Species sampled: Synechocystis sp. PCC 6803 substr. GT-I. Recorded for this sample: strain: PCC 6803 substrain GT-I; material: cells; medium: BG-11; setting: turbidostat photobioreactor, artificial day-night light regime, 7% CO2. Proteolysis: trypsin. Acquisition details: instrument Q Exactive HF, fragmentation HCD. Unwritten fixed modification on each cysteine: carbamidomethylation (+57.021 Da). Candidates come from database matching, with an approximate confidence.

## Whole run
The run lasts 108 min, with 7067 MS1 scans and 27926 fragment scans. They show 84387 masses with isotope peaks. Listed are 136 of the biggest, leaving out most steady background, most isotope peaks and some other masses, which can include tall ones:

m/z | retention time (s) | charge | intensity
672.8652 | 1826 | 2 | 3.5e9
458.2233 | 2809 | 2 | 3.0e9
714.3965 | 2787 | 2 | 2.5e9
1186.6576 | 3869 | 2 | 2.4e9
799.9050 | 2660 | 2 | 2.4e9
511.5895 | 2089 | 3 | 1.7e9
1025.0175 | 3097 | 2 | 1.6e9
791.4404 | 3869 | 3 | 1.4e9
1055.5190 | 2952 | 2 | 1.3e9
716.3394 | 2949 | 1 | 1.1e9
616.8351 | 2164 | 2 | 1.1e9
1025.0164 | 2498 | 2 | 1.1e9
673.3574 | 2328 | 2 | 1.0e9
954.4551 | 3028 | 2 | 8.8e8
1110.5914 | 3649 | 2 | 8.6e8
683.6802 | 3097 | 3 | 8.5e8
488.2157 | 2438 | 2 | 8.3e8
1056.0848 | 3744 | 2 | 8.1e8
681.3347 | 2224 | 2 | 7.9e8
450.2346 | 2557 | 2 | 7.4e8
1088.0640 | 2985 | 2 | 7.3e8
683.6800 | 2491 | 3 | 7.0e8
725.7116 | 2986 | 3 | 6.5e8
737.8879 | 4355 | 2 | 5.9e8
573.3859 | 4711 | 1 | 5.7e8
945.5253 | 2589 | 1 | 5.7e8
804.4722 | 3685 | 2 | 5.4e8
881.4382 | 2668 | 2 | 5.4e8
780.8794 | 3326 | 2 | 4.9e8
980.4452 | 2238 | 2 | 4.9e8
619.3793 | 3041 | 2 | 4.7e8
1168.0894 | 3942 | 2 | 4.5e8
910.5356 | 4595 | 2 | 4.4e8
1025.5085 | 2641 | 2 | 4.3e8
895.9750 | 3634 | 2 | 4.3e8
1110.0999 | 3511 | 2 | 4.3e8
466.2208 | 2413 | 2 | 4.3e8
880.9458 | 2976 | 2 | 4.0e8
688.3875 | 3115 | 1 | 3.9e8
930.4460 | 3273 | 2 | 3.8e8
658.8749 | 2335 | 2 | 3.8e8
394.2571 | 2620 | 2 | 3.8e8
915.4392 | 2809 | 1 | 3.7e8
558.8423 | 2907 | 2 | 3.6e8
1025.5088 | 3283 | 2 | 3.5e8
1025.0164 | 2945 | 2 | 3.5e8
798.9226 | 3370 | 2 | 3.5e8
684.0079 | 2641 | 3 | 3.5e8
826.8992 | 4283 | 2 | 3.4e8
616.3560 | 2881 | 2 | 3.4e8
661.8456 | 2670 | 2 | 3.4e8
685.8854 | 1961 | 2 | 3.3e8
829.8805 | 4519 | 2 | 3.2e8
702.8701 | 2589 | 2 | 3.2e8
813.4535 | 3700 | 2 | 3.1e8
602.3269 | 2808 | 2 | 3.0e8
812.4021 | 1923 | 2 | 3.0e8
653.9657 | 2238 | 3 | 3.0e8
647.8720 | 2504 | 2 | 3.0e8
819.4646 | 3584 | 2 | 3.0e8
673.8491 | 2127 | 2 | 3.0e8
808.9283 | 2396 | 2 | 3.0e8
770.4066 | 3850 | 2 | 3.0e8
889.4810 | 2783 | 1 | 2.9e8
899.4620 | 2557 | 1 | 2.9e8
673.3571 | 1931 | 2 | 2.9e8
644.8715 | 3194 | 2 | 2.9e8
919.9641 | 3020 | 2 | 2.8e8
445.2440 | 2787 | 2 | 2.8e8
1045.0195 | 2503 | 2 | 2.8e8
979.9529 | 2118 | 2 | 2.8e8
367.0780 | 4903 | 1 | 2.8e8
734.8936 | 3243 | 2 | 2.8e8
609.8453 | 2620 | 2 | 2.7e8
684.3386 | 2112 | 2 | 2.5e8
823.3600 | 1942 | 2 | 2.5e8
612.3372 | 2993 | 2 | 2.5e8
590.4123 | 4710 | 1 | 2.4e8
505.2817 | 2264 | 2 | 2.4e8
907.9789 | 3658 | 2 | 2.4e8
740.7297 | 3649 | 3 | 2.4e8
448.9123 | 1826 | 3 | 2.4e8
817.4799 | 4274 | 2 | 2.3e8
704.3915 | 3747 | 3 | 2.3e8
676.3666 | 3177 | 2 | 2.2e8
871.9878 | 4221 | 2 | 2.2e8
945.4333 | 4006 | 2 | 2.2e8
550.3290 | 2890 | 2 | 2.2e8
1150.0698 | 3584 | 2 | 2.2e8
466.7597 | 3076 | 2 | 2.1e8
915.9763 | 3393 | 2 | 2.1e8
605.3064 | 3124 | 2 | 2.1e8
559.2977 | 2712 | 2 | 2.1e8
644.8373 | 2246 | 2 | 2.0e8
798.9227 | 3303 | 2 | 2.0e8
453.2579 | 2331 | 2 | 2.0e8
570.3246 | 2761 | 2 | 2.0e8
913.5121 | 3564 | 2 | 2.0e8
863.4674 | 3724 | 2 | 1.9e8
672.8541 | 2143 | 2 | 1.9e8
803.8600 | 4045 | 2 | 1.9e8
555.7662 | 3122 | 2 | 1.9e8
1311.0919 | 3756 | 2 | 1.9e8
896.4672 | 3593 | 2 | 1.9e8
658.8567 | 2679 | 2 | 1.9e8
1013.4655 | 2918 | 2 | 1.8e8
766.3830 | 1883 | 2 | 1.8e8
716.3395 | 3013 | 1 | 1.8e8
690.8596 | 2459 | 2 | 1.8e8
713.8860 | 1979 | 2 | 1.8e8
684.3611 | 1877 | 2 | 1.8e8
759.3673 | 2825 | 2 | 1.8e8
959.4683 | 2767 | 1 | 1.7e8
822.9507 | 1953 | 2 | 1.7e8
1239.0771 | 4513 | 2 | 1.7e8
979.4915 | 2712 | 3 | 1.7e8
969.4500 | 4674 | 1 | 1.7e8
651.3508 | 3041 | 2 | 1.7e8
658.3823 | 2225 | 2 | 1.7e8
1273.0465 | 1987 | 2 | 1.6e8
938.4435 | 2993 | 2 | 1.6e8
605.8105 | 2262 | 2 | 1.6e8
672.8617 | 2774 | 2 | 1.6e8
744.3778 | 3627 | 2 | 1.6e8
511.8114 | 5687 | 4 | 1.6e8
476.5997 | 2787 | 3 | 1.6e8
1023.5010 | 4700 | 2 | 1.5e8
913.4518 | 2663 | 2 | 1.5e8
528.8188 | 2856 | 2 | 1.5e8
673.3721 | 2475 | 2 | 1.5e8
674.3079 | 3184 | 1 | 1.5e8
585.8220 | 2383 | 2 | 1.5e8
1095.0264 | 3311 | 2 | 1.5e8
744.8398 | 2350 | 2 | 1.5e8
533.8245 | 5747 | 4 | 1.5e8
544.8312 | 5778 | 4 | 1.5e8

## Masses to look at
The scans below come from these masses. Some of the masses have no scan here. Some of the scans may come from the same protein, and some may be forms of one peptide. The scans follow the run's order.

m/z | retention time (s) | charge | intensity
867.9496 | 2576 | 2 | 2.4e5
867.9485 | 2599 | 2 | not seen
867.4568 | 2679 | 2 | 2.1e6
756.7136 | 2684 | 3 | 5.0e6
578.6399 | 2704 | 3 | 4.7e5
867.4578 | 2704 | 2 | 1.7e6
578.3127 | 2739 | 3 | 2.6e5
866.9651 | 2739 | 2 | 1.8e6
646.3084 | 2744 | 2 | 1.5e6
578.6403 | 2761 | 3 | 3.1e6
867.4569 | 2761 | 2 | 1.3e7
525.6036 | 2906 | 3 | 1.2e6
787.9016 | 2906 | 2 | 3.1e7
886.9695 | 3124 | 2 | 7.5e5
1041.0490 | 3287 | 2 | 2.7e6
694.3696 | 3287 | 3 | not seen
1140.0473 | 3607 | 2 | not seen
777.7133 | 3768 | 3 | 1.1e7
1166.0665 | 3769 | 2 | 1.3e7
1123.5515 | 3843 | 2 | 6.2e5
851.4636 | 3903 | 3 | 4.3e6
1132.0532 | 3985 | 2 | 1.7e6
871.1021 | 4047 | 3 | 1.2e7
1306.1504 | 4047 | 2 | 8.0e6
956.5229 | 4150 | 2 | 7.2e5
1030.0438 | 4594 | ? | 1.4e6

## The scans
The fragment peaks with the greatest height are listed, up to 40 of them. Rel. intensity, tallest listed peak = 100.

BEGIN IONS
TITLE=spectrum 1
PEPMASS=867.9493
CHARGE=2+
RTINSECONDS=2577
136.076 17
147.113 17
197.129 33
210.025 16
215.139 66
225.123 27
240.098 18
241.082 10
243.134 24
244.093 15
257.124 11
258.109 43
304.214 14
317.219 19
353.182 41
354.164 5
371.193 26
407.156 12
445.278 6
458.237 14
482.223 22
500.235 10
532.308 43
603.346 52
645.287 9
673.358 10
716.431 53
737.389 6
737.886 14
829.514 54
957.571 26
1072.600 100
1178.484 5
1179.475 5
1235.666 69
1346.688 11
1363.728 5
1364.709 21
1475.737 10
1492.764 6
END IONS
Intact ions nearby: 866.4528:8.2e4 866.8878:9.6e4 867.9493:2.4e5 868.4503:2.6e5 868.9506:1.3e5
Marked peaks:
147.113,y1 +K
317.219,y3 +GL
445.278,y4 +Q
532.308,y5 +S
603.346,y6 +A
716.431,y7 +L
829.514,y8 +I
957.571,y9 +Q
1072.600,y10 +N[Deamidated]
1235.666,y11 +Y
1364.709,y12 +Q[Deamidated]
1492.764,y13 +Q
243.134,b2 +EI
371.193,b3 +Q
500.235,b4 +Q[Deamidated]
1346.688,y12-H2O
1475.737,y13-NH3
737.886,y13-H2O++
225.123,b2-H2O
353.182,b3-H2O
354.164,b3-NH3
482.223,b4-H2O
645.287,b5-H2O
215.139,a2
244.093,N[Deamidated]Q internal
258.109,QQ[Deamidated] internal
407.156,YN[Deamidated]Q internal
136.076,immonium Y
Top candidate: EIQQ[Deamidated]YN[Deamidated]QILASQGLK [very high]

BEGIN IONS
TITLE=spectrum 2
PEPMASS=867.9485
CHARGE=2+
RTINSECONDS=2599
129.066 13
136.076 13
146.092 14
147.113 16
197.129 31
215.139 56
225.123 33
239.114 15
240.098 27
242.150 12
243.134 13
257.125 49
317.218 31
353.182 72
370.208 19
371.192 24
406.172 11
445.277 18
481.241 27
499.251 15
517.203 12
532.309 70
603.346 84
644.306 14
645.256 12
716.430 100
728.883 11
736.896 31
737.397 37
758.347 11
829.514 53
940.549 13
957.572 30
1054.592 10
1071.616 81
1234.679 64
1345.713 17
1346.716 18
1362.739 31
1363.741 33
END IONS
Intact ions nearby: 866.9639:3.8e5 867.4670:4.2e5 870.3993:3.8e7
Marked peaks:
147.113,y1 +K
317.218,y3 +GL
445.277,y4 +Q
532.309,y5 +S
603.346,y6 +A
716.430,y7 +L
829.514,y8 +I
957.572,y9 +Q
1071.616,y10 +N
1234.679,y11 +Y
243.134,b2 +EI
371.192,b3 +Q
940.549,y9-NH3
1054.592,y10-NH3
1345.713,y12-H2O
225.123,b2-H2O
353.182,b3-H2O
215.139,a2
242.150,IQ internal
406.172,YNQ internal
136.076,immonium Y
1346.716,y12-H2O iso1
Top candidate: EIQQ[Deamidated]YNQILASQGLK picked at isotope +1 [high]; or EIQ[Deamidated]Q[Deamidated]YNQILASQGLK [very low]
Either deamidation, or the instrument picked a heavier isotope.

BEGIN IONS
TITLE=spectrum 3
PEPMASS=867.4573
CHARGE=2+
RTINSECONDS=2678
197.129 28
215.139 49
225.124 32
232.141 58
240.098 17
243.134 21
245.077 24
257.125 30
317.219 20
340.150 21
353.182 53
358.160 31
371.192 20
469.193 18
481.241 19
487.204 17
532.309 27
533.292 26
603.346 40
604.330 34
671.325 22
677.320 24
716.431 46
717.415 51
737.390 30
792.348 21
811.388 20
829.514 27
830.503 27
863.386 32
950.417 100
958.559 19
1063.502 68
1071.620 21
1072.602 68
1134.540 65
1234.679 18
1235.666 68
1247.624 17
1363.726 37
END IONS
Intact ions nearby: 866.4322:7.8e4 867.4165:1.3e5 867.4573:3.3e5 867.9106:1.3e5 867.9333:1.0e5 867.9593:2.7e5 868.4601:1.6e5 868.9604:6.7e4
Relative to scan 1, the neutral mass is about 0.98 Da lighter. Shared peaks include scan 1's b3, y3, y5, y6, y7, y8, y10 and y11. Shifted by that mass: that scan's y12 to 1363.726.
Marked peaks:
317.219,y3 +GLK
532.309,y5 +SQ
603.346,y6 +A
716.431,y7 +L
829.514,y8 +I
958.559,y9 +Q[Deamidated]
1072.602,y10 +N
1235.666,y11 +Y
1363.726,y12 +Q
243.134,b2 +EI
371.192,b3 +Q
737.390,y13-H2O++
225.124,b2-H2O
353.182,b3-H2O
481.241,b4-H2O
215.139,a2
257.125,QQ internal
Top candidate: EIQQYNQ[Deamidated]ILASQGLK [moderate]; or EIQQYN[Deamidated]QILASQGLK [very low]; or EIQQYNQILASQ[Deamidated]GLK [very low]
The site of the modification is ambiguous.

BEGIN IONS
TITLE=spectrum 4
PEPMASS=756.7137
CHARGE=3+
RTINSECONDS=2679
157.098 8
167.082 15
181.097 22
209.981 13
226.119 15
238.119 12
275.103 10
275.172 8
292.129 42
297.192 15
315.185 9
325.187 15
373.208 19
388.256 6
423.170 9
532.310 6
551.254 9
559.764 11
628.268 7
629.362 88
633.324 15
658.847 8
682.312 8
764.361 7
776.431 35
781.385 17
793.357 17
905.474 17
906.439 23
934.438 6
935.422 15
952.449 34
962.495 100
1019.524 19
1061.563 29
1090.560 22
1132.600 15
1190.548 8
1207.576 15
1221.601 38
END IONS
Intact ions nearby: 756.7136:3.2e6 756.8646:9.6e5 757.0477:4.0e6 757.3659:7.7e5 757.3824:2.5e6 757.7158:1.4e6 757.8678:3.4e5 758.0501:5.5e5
Marked peaks:
275.172,y3 +GAK
388.256,y4 +L
532.310,y6 +GS
629.362,y7 +P
315.185,y7++
776.431,y8 +F
905.474,y9 +E
962.495,y10 +G
1061.563,y11 +V
1132.600,y12 +A
658.847,y14++ +PS
226.119,b3 +GPA
325.187,b4 +V
682.312,b7 +NN[Deamidated]Q
781.385,b8 +V
952.449,b10 +GN
1207.576,b13 +PSA
764.361,b8-NH3
934.438,b10-H2O
935.422,b10-NH3
1190.548,b13-NH3
297.192,a4
157.098,VG internal
Top candidate: GPAVNN[Deamidated]QVGNPSAVGEFPGSLGAK [low]; or GPAVN[Deamidated]NQVGNPSAVGEFPGSLGAK [low]; or GPAVNNQ[Deamidated]VGNPSAVGEFPGSLGAK [very low]
The site of the modification is ambiguous.

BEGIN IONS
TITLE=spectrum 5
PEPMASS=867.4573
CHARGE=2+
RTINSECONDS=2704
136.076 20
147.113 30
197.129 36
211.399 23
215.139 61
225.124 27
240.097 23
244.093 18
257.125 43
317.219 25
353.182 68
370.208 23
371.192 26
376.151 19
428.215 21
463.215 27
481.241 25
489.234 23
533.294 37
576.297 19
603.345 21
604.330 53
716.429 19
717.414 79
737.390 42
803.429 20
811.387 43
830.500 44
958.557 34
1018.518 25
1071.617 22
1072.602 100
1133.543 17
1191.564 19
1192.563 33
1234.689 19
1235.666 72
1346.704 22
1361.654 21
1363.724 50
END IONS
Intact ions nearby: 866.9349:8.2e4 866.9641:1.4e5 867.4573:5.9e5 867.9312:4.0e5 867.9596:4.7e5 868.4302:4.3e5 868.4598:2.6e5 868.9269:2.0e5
Against scan 1, the neutral mass is about 0.98 Da lighter. The peaks in common include scan 1's b3, y1, y3, y10 and y11. Moved by the same mass: that scan's y12 to 1363.724.
Marked peaks:
147.113,y1 +K
317.219,y3 +GL
533.294,y5 +SQ[Deamidated]
604.330,y6 +A
717.414,y7 +L
830.500,y8 +I
958.557,y9 +Q
1072.602,y10 +N
1235.666,y11 +Y
1363.724,y12 +Q
371.192,b3 +EIQ
1346.704,y12-NH3
737.390,y13-H2O++
225.124,b2-H2O
353.182,b3-H2O
481.241,b4-H2O
215.139,a2
257.125,QQ internal
370.208,IQQ internal
136.076,immonium Y
Top candidate: EIQQYNQILASQ[Deamidated]GLK [very high]

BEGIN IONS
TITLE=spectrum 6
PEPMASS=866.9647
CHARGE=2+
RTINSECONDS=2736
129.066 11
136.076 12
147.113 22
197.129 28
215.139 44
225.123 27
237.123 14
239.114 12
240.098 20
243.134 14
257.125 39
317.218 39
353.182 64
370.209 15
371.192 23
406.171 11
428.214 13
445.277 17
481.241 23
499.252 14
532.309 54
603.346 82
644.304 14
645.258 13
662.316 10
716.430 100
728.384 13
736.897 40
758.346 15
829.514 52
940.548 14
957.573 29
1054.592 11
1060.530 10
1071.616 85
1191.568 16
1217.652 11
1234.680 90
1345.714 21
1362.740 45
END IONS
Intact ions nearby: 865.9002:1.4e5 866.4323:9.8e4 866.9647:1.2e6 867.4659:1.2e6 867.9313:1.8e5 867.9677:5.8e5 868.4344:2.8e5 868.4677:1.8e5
Relative to scan 5, this peptide measures about 0.99 Da lighter. Shared peaks include scan 5's b3, y1 and y3. Shifted by that mass: that scan's y5 to 532.309, y6 to 603.346, y7 to 716.430, y8 to 829.514, y9 to 957.573.
Marked peaks:
147.113,y1 +K
317.218,y3 +GL
445.277,y4 +Q
532.309,y5 +S
603.346,y6 +A
716.430,y7 +L
829.514,y8 +I
957.573,y9 +Q
1071.616,y10 +N
1234.680,y11 +Y
1362.740,y12 +Q
243.134,b2 +EI
371.192,b3 +Q
499.252,b4 +Q
662.316,b5 +Y
940.548,y9-NH3
1054.592,y10-NH3
1217.652,y11-NH3
1345.714,y12-NH3
736.897,y13-H2O++
225.123,b2-H2O
353.182,b3-H2O
481.241,b4-H2O
644.304,b5-H2O
758.346,b6-H2O
215.139,a2
257.125,QQ internal
370.209,IQQ internal
406.171,QYN internal
136.076,immonium Y
Top candidate: EIQQYNQILASQGLK [very high]

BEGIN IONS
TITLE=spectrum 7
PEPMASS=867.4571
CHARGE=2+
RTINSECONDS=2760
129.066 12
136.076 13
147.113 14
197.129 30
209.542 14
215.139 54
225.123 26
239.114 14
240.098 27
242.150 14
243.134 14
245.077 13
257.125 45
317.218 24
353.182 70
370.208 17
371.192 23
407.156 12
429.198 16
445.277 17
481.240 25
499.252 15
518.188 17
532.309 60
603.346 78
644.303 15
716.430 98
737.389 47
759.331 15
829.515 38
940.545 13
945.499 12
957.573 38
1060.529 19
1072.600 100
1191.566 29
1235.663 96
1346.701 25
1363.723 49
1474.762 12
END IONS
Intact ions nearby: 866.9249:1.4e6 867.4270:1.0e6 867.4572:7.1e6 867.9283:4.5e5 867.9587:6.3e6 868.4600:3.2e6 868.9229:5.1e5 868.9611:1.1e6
Same precursor as scan 5. A modification may sit on another residue here, which would move the fragments between the two sites. Recurring here: scan 5's b3, y1, y3, y10, y11 and y12.
Marked peaks:
147.113,y1 +K
317.218,y3 +GL
445.277,y4 +Q
532.309,y5 +S
603.346,y6 +A
716.430,y7 +L
829.515,y8 +I
957.573,y9 +Q
1072.600,y10 +N[Deamidated]
1235.663,y11 +Y
1363.723,y12 +Q
243.134,b2 +EI
371.192,b3 +Q
499.252,b4 +Q
940.545,y9-NH3
1346.701,y12-NH3
1474.762,y13-NH3
737.389,y13-H2O++
225.123,b2-H2O
353.182,b3-H2O
481.240,b4-H2O
644.303,b5-H2O
759.331,b6-H2O
215.139,a2
242.150,IQ internal
257.125,QQ internal
370.208,IQQ internal
407.156,QYN[Deamidated] internal
136.076,immonium Y
Top candidate: EIQQYN[Deamidated]QILASQGLK [very high]

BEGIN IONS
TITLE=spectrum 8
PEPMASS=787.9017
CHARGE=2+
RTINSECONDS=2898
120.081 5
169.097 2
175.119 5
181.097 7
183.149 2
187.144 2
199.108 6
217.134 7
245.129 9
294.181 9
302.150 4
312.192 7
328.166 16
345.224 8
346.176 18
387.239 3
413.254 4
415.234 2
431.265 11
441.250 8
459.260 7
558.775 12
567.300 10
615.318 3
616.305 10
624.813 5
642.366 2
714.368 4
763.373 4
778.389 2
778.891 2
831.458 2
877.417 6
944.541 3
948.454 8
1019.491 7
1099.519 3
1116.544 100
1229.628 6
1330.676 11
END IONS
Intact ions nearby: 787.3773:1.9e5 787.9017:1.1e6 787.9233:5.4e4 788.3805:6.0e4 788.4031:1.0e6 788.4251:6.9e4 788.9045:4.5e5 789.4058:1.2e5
Marked peaks:
175.119,y1 +R
616.305,y5
763.373,y6 +F
877.417,y7 +N
948.454,y8 +A
1019.491,y9 +A
1116.544,y10 +P
558.775,y10++
1229.628,y11 +L
615.318,y11++
1330.676,y12 +T
714.368,y13++ +P
245.129,b2 +FP
346.176,b3 +T
459.260,b4 +L
1099.519,y10-NH3
328.166,b3-H2O
441.250,b4-H2O
217.134,a2
431.265,a4
778.891,precursor-H2O++
169.097,PA internal
181.097,PT-H2O internal
199.108,PT internal
294.181,PTL-H2O internal
312.192,PTL internal
120.081,immonium F
Top candidate: FPTLPAANFPNTER [very high]

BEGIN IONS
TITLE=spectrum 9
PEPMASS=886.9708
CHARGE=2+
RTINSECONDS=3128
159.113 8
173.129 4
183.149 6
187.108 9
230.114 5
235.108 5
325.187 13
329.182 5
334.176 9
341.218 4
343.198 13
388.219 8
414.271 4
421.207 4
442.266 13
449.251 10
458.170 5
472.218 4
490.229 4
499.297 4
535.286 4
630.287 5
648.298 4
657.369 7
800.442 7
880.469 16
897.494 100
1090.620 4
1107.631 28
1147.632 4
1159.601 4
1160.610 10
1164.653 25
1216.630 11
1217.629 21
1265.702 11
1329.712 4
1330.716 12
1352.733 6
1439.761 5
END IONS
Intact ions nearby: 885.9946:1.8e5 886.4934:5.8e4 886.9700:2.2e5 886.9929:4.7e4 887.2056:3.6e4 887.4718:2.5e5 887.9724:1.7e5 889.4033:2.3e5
Marked peaks:
343.198,y3 +PIN
499.297,y4 +R
800.442,y7 +PGF
897.494,y8 +P
449.251,y8++
1107.631,y10 +PI
1164.653,y11 +G
1265.702,y12 +T
1352.733,y13 +S
1439.761,y14 +S
187.108,b2 +SV
334.176,b3 +F
421.207,b4 +S
325.187,y3-H2O
880.469,y8-NH3
1147.632,y11-NH3
490.229,b5-H2O
648.298,b7-H2O
159.113,a2
235.108,FS internal
Top candidate: SVFSSTGPIPPGFRPIN [very high]

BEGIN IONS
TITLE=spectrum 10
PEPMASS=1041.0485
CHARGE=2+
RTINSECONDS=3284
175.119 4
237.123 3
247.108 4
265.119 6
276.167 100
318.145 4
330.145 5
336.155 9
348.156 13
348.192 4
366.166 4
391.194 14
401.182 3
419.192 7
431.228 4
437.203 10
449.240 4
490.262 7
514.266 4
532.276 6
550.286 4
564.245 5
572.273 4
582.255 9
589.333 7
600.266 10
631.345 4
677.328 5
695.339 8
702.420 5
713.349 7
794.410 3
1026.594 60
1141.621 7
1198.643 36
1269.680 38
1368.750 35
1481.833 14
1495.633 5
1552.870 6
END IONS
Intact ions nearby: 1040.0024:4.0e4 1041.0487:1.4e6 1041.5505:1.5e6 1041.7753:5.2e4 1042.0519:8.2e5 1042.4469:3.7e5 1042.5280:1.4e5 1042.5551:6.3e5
Marked peaks:
175.119,y1 +R
276.167,y2 +T
391.194,y3 +N[Deamidated]
490.262,y4 +V
589.333,y5 +V
702.420,y6 +I
1026.594,y9 +PNI
1141.621,y10 +D
1198.643,y11 +G
1269.680,y12 +A
1368.750,y13 +V
1481.833,y14 +I
1552.870,y15 +A
265.119,b2 +YT
366.166,b3 +T
600.266,b5 +YA
713.349,b6 +I
247.108,b2-H2O
348.156,b3-H2O
582.255,b5-H2O
695.339,b6-H2O
794.410,b7-H2O
237.123,a2
572.273,a5
318.145,TYA-H2O internal
336.155,TYA internal
348.192,YAI internal
437.203,TTYA internal
449.240,TYAI internal
Top candidate: YTTYAIVAGDPNIIVVN[Deamidated]TR [very high]

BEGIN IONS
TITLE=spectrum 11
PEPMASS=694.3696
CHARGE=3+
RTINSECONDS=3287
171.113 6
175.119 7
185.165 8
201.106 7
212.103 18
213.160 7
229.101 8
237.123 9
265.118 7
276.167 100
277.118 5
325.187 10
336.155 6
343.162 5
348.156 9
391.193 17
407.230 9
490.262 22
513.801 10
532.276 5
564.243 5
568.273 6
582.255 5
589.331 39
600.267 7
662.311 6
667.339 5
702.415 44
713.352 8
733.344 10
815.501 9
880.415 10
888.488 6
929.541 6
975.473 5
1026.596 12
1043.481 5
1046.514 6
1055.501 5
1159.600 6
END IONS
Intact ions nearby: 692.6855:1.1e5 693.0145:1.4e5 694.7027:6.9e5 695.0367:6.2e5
The same neutral mass as scan 10, in a different charge state and at about the same time. Shared peaks include that scan's b6, y1, y2, y3, y4, y5, y6 and y9.
Marked peaks:
175.119,y1 +R
276.167,y2 +T
391.193,y3 +N[Deamidated]
490.262,y4 +V
589.331,y5 +V
702.415,y6 +I
815.501,y7 +I
929.541,y8 +N
1026.596,y9 +P
513.801,y9++
265.118,b2 +YT
600.267,b5 +TYA
713.352,b6 +I
1055.501,b10
348.156,b3-H2O
582.255,b5-H2O
237.123,a2
171.113,VA internal
185.165,IV-CO internal
212.103,PN internal
213.160,IV internal
325.187,PNI internal
336.155,TYA internal
343.162,VAGD internal
Top candidate: YTTYAIVAGDPNIIVVN[Deamidated]TR [very high]

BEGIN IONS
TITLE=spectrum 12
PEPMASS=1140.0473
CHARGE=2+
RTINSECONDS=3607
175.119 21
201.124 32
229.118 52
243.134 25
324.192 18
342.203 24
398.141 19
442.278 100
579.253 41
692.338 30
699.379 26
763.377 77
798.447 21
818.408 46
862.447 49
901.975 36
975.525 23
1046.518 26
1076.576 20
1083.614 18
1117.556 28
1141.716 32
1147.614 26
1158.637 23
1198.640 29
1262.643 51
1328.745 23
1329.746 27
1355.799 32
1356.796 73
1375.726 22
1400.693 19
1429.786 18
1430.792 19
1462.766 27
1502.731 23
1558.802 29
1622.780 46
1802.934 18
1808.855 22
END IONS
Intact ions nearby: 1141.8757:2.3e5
Marked peaks:
175.119,y1 +R
579.253,y4 +QEM[Oxidation]
692.338,y5 +I
763.377,y6 +A
862.447,y7 +V
975.525,y8 +I
1076.576,y9 +T
1147.614,y10 +A
1262.643,y11 +D
1375.726,y12 +I
1462.766,y13 +S
1622.780,y14 +C
1808.855,y16 +N[Deamidated]A
229.118,b2 +EV
342.203,b3 +I
699.379,y6-CH4SO
798.447,y7-CH4SO
1083.614,y10-CH4SO
1198.640,y11-CH4SO
324.192,b3-H2O
201.124,a2
243.134,IE internal
Top candidate: EVIEN[Deamidated]ACSIDATIVAIQEM[Oxidation]R [very high]

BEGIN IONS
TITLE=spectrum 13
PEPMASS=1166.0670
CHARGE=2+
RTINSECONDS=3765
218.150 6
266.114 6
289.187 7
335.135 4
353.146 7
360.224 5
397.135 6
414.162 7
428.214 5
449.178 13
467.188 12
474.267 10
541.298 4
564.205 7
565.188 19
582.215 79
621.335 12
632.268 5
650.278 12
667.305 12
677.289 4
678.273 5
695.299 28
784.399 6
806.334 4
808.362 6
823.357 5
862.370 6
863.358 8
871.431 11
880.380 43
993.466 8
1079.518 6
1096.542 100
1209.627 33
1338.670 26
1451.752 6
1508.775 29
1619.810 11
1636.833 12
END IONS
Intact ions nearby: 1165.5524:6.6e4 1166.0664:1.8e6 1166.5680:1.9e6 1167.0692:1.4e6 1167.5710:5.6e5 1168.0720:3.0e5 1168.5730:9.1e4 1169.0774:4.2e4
Marked peaks:
218.150,y2 +AK
289.187,y3 +A
360.224,y4 +A
474.267,y5 +N
621.335,y6 +F
784.399,y7 +Y
871.431,y8 +S
1096.542,y10 +PQ
1209.627,y11 +L
1338.670,y12 +E
1451.752,y13 +L
1508.775,y14 +G
1636.833,y15 +Q
266.114,b3 +[Gln->pyro-Glu]-QGP
353.146,b4 +S
467.188,b5 +N
582.215,b6 +D
695.299,b7 +I
823.357,b8 +Q
880.380,b9 +G
993.466,b10 +L
1079.518,y10-NH3
1619.810,y15-NH3
335.135,b4-H2O
449.178,b5-H2O
564.205,b6-H2O
565.188,b6-NH3
677.289,b7-H2O
678.273,b7-NH3
806.334,b8-NH3
862.370,b9-H2O
863.358,b9-NH3
667.305,a7
414.162,PSND internal
428.214,QGLE internal
Top candidate: [Gln->pyro-Glu]-QGPSNDIQGLELPQSYFNAAAK [very high]

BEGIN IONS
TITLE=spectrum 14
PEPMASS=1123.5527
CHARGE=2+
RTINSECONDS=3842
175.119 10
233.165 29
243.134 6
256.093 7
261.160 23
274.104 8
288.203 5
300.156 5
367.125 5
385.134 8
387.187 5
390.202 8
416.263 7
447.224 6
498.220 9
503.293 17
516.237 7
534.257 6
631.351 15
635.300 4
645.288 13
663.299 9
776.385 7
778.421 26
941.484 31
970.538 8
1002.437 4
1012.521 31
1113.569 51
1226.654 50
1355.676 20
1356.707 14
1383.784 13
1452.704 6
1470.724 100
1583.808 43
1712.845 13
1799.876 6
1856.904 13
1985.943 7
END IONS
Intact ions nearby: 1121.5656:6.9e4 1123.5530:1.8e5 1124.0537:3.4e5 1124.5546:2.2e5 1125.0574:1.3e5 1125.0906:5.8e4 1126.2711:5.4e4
Marked peaks:
175.119,y1 +R
288.203,y2 +L
416.263,y4 +GA
503.293,y5 +S
631.351,y6 +Q
778.421,y7 +F
941.484,y8 +Y
1012.521,y9 +A
1113.569,y10 +T
1226.654,y11 +L
1470.724,y13 +N[Deamidated]E
1583.808,y14 +L
1712.845,y15 +E
1799.876,y16 +S
1856.904,y17 +G
1985.943,y18 +E
261.160,b2 +FL
390.202,b3 +E
447.224,b4 +G
534.257,b5 +S
663.299,b6 +E
776.385,b7 +L
1452.704,y13-H2O
645.288,b6-H2O
1002.437,b9-H2O
233.165,a2
635.300,a6
243.134,LE internal
256.093,EGS-H2O internal
274.104,EGS internal
300.156,LEG internal
387.187,LEGS internal
Top candidate: FLEGSELN[Deamidated]ELTAYFQSGALR [very high]

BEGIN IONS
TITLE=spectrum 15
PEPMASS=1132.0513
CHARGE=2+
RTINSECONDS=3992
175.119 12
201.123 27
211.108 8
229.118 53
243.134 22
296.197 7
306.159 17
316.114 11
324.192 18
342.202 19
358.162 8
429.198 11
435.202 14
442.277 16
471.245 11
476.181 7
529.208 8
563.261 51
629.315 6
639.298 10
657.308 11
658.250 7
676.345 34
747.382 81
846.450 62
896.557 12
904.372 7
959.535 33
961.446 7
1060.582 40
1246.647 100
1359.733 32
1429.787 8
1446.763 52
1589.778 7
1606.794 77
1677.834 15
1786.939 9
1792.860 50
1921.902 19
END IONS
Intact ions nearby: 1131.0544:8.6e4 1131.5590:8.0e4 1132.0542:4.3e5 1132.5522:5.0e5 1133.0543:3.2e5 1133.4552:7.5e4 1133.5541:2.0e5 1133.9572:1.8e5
Against scan 12, this peptide measures about 15.99 Da lighter. Recurring here: that scan's b2, b3 and y1. Shifted by that mass: scan 12's y4 to 563.261, y5 to 676.345, y6 to 747.382, y7 to 846.450, y8 to 959.535.
Marked peaks:
175.119,y1 +R
306.159,y2 +M
435.202,y3 +E
563.261,y4 +Q
676.345,y5 +I
747.382,y6 +A
846.450,y7 +V
959.535,y8 +I
1060.582,y9 +T
1246.647,y11 +DA
1359.733,y12 +I
1446.763,y13 +S
1606.794,y14 +C
1677.834,y15 +A
1792.860,y16 +N[Deamidated]
1921.902,y17 +E
961.446,y17++
229.118,b2 +EV
342.202,b3 +I
471.245,b4 +E
657.308,b6 +N[Deamidated]A
904.372,b8 +CS
1589.778,y14-NH3
211.108,b2-H2O
324.192,b3-H2O
639.298,b6-H2O
201.123,a2
629.315,a6
243.134,IE internal
316.114,EN[Deamidated]A internal
358.162,IEN[Deamidated] internal
429.198,IEN[Deamidated]A internal
476.181,CSID internal
Top candidate: EVIEN[Deamidated]ACSIDATIVAIQEMR [very high]

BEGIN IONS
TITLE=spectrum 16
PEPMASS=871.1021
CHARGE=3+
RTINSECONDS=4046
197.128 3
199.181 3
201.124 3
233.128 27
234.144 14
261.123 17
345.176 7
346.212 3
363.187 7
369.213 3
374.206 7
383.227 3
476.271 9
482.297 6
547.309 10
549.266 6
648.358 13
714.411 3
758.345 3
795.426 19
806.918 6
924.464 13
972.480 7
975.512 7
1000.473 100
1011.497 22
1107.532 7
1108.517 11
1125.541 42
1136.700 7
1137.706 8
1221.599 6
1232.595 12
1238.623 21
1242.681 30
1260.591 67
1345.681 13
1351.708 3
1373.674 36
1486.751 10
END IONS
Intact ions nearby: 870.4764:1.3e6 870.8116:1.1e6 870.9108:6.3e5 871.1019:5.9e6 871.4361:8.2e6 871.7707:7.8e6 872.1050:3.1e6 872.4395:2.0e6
Marked peaks:
234.144,y2 +SK
363.187,y3 +E
476.271,y4 +L
547.309,y5 +A
648.358,y6 +T
795.426,y7 +F
924.464,y8 +E
1011.497,y9 +S
1125.541,y10 +N
1238.623,y11 +I
1351.708,y12 +I
758.345,b6
1000.473,b8 +LE
549.266,b9++ +P
1260.591,b10 +Y
1373.674,b11 +I
1486.751,b12 +I
345.176,y3-H2O
1107.532,y10-H2O
1108.517,y10-NH3
1221.599,y11-NH3
972.480,a8
1232.595,a10
1345.681,a11
233.128,PY-CO internal
261.123,PY internal
374.206,PYI internal
Top candidate: [Gln->pyro-Glu]-QVFERDLEPYIINSEFTALESK [very high]

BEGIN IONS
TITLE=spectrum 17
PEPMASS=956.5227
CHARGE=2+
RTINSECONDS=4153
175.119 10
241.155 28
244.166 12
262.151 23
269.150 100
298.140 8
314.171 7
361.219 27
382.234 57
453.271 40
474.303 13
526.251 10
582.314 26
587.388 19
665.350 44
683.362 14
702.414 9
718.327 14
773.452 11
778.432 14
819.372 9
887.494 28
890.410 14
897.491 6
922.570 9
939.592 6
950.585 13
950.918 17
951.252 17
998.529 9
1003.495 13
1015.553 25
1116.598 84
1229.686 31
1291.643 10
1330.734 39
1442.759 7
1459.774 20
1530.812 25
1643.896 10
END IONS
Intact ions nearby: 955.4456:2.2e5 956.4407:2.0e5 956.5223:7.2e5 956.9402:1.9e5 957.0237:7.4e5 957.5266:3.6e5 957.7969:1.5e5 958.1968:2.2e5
Marked peaks:
175.119,y1 +R
262.151,y2 +S
361.219,y3 +V
474.303,y4 +I
587.388,y5 +L
702.414,y6 +D
773.452,y7 +A
887.494,y8 +N
1015.553,y9 +Q
1116.598,y10 +T
1229.686,y11 +L
1330.734,y12 +T
1459.774,y13 +E
1530.812,y14 +A
1643.896,y15 +I
269.150,b2 +[Delta:H(2)C(2)]-LE
382.234,b3 +I
453.271,b4 +A
582.314,b5 +E
683.362,b6 +T
897.491,b8 +LT
998.529,y9-NH3
1442.759,y13-NH3
665.350,b6-H2O
778.432,b7-H2O
241.155,a2
314.171,EIA internal
Top candidate: [Delta:H(2)C(2)]-LEIAETLTQNADLIVSR [high]

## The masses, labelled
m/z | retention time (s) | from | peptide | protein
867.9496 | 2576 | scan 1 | EIQQ[Deamidated]YN[Deamidated]QILASQGLK | apcE
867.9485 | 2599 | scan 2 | EIQQ[Deamidated]YNQILASQGLK picked at isotope +1 | apcE
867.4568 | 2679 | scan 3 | EIQQYNQ[Deamidated]ILASQGLK (site uncertain) | apcE
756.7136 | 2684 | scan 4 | GPAVNN[Deamidated]QVGNPSAVGEFPGSLGAK (site uncertain) | apcE
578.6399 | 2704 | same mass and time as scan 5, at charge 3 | EIQQYNQILASQ[Deamidated]GLK | apcE
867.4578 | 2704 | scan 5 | EIQQYNQILASQ[Deamidated]GLK | apcE
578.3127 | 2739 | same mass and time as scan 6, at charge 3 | EIQQYNQILASQGLK | apcE
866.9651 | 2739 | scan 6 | EIQQYNQILASQGLK | apcE
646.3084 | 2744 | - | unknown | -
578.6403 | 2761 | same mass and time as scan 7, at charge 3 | EIQQYN[Deamidated]QILASQGLK | apcE
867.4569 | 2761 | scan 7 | EIQQYN[Deamidated]QILASQGLK | apcE
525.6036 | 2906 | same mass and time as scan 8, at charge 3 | FPTLPAANFPNTER | apcE
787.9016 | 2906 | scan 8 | FPTLPAANFPNTER | apcE
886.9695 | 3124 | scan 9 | SVFSSTGPIPPGFRPIN | apcE
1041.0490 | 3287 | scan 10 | YTTYAIVAGDPNIIVVN[Deamidated]TR | apcE
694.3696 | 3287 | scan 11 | YTTYAIVAGDPNIIVVN[Deamidated]TR | apcE
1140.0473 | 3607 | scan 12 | EVIEN[Deamidated]ACSIDATIVAIQEM[Oxidation]R | apcE
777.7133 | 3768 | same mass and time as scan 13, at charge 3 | [Gln->pyro-Glu]-QGPSNDIQGLELPQSYFNAAAK | apcE
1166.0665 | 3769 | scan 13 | [Gln->pyro-Glu]-QGPSNDIQGLELPQSYFNAAAK | apcE
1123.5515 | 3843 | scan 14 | FLEGSELN[Deamidated]ELTAYFQSGALR | apcE
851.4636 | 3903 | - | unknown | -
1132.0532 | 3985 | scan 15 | EVIEN[Deamidated]ACSIDATIVAIQEMR | apcE
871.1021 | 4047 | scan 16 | [Gln->pyro-Glu]-QVFERDLEPYIINSEFTALESK | apcE
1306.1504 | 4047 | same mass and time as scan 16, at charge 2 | [Gln->pyro-Glu]-QVFERDLEPYIINSEFTALESK | apcE
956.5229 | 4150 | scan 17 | [Delta:H(2)C(2)]-LEIAETLTQNADLIVSR | apcE
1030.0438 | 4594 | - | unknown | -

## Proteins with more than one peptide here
- Scans 1, 2, 3, 4, 5, 6, 7, 8, 9, 10, 11, 12, 13, 14, 15, 16 and 17: 10 peptides of Phycobiliprotein ApcE (apcE, Q55544). These scans cover residues 34-70, 124-140, 162-180, 184-203, 242-263, 488-511, 745-766, 818-832 and 858-871 of its 896 residues.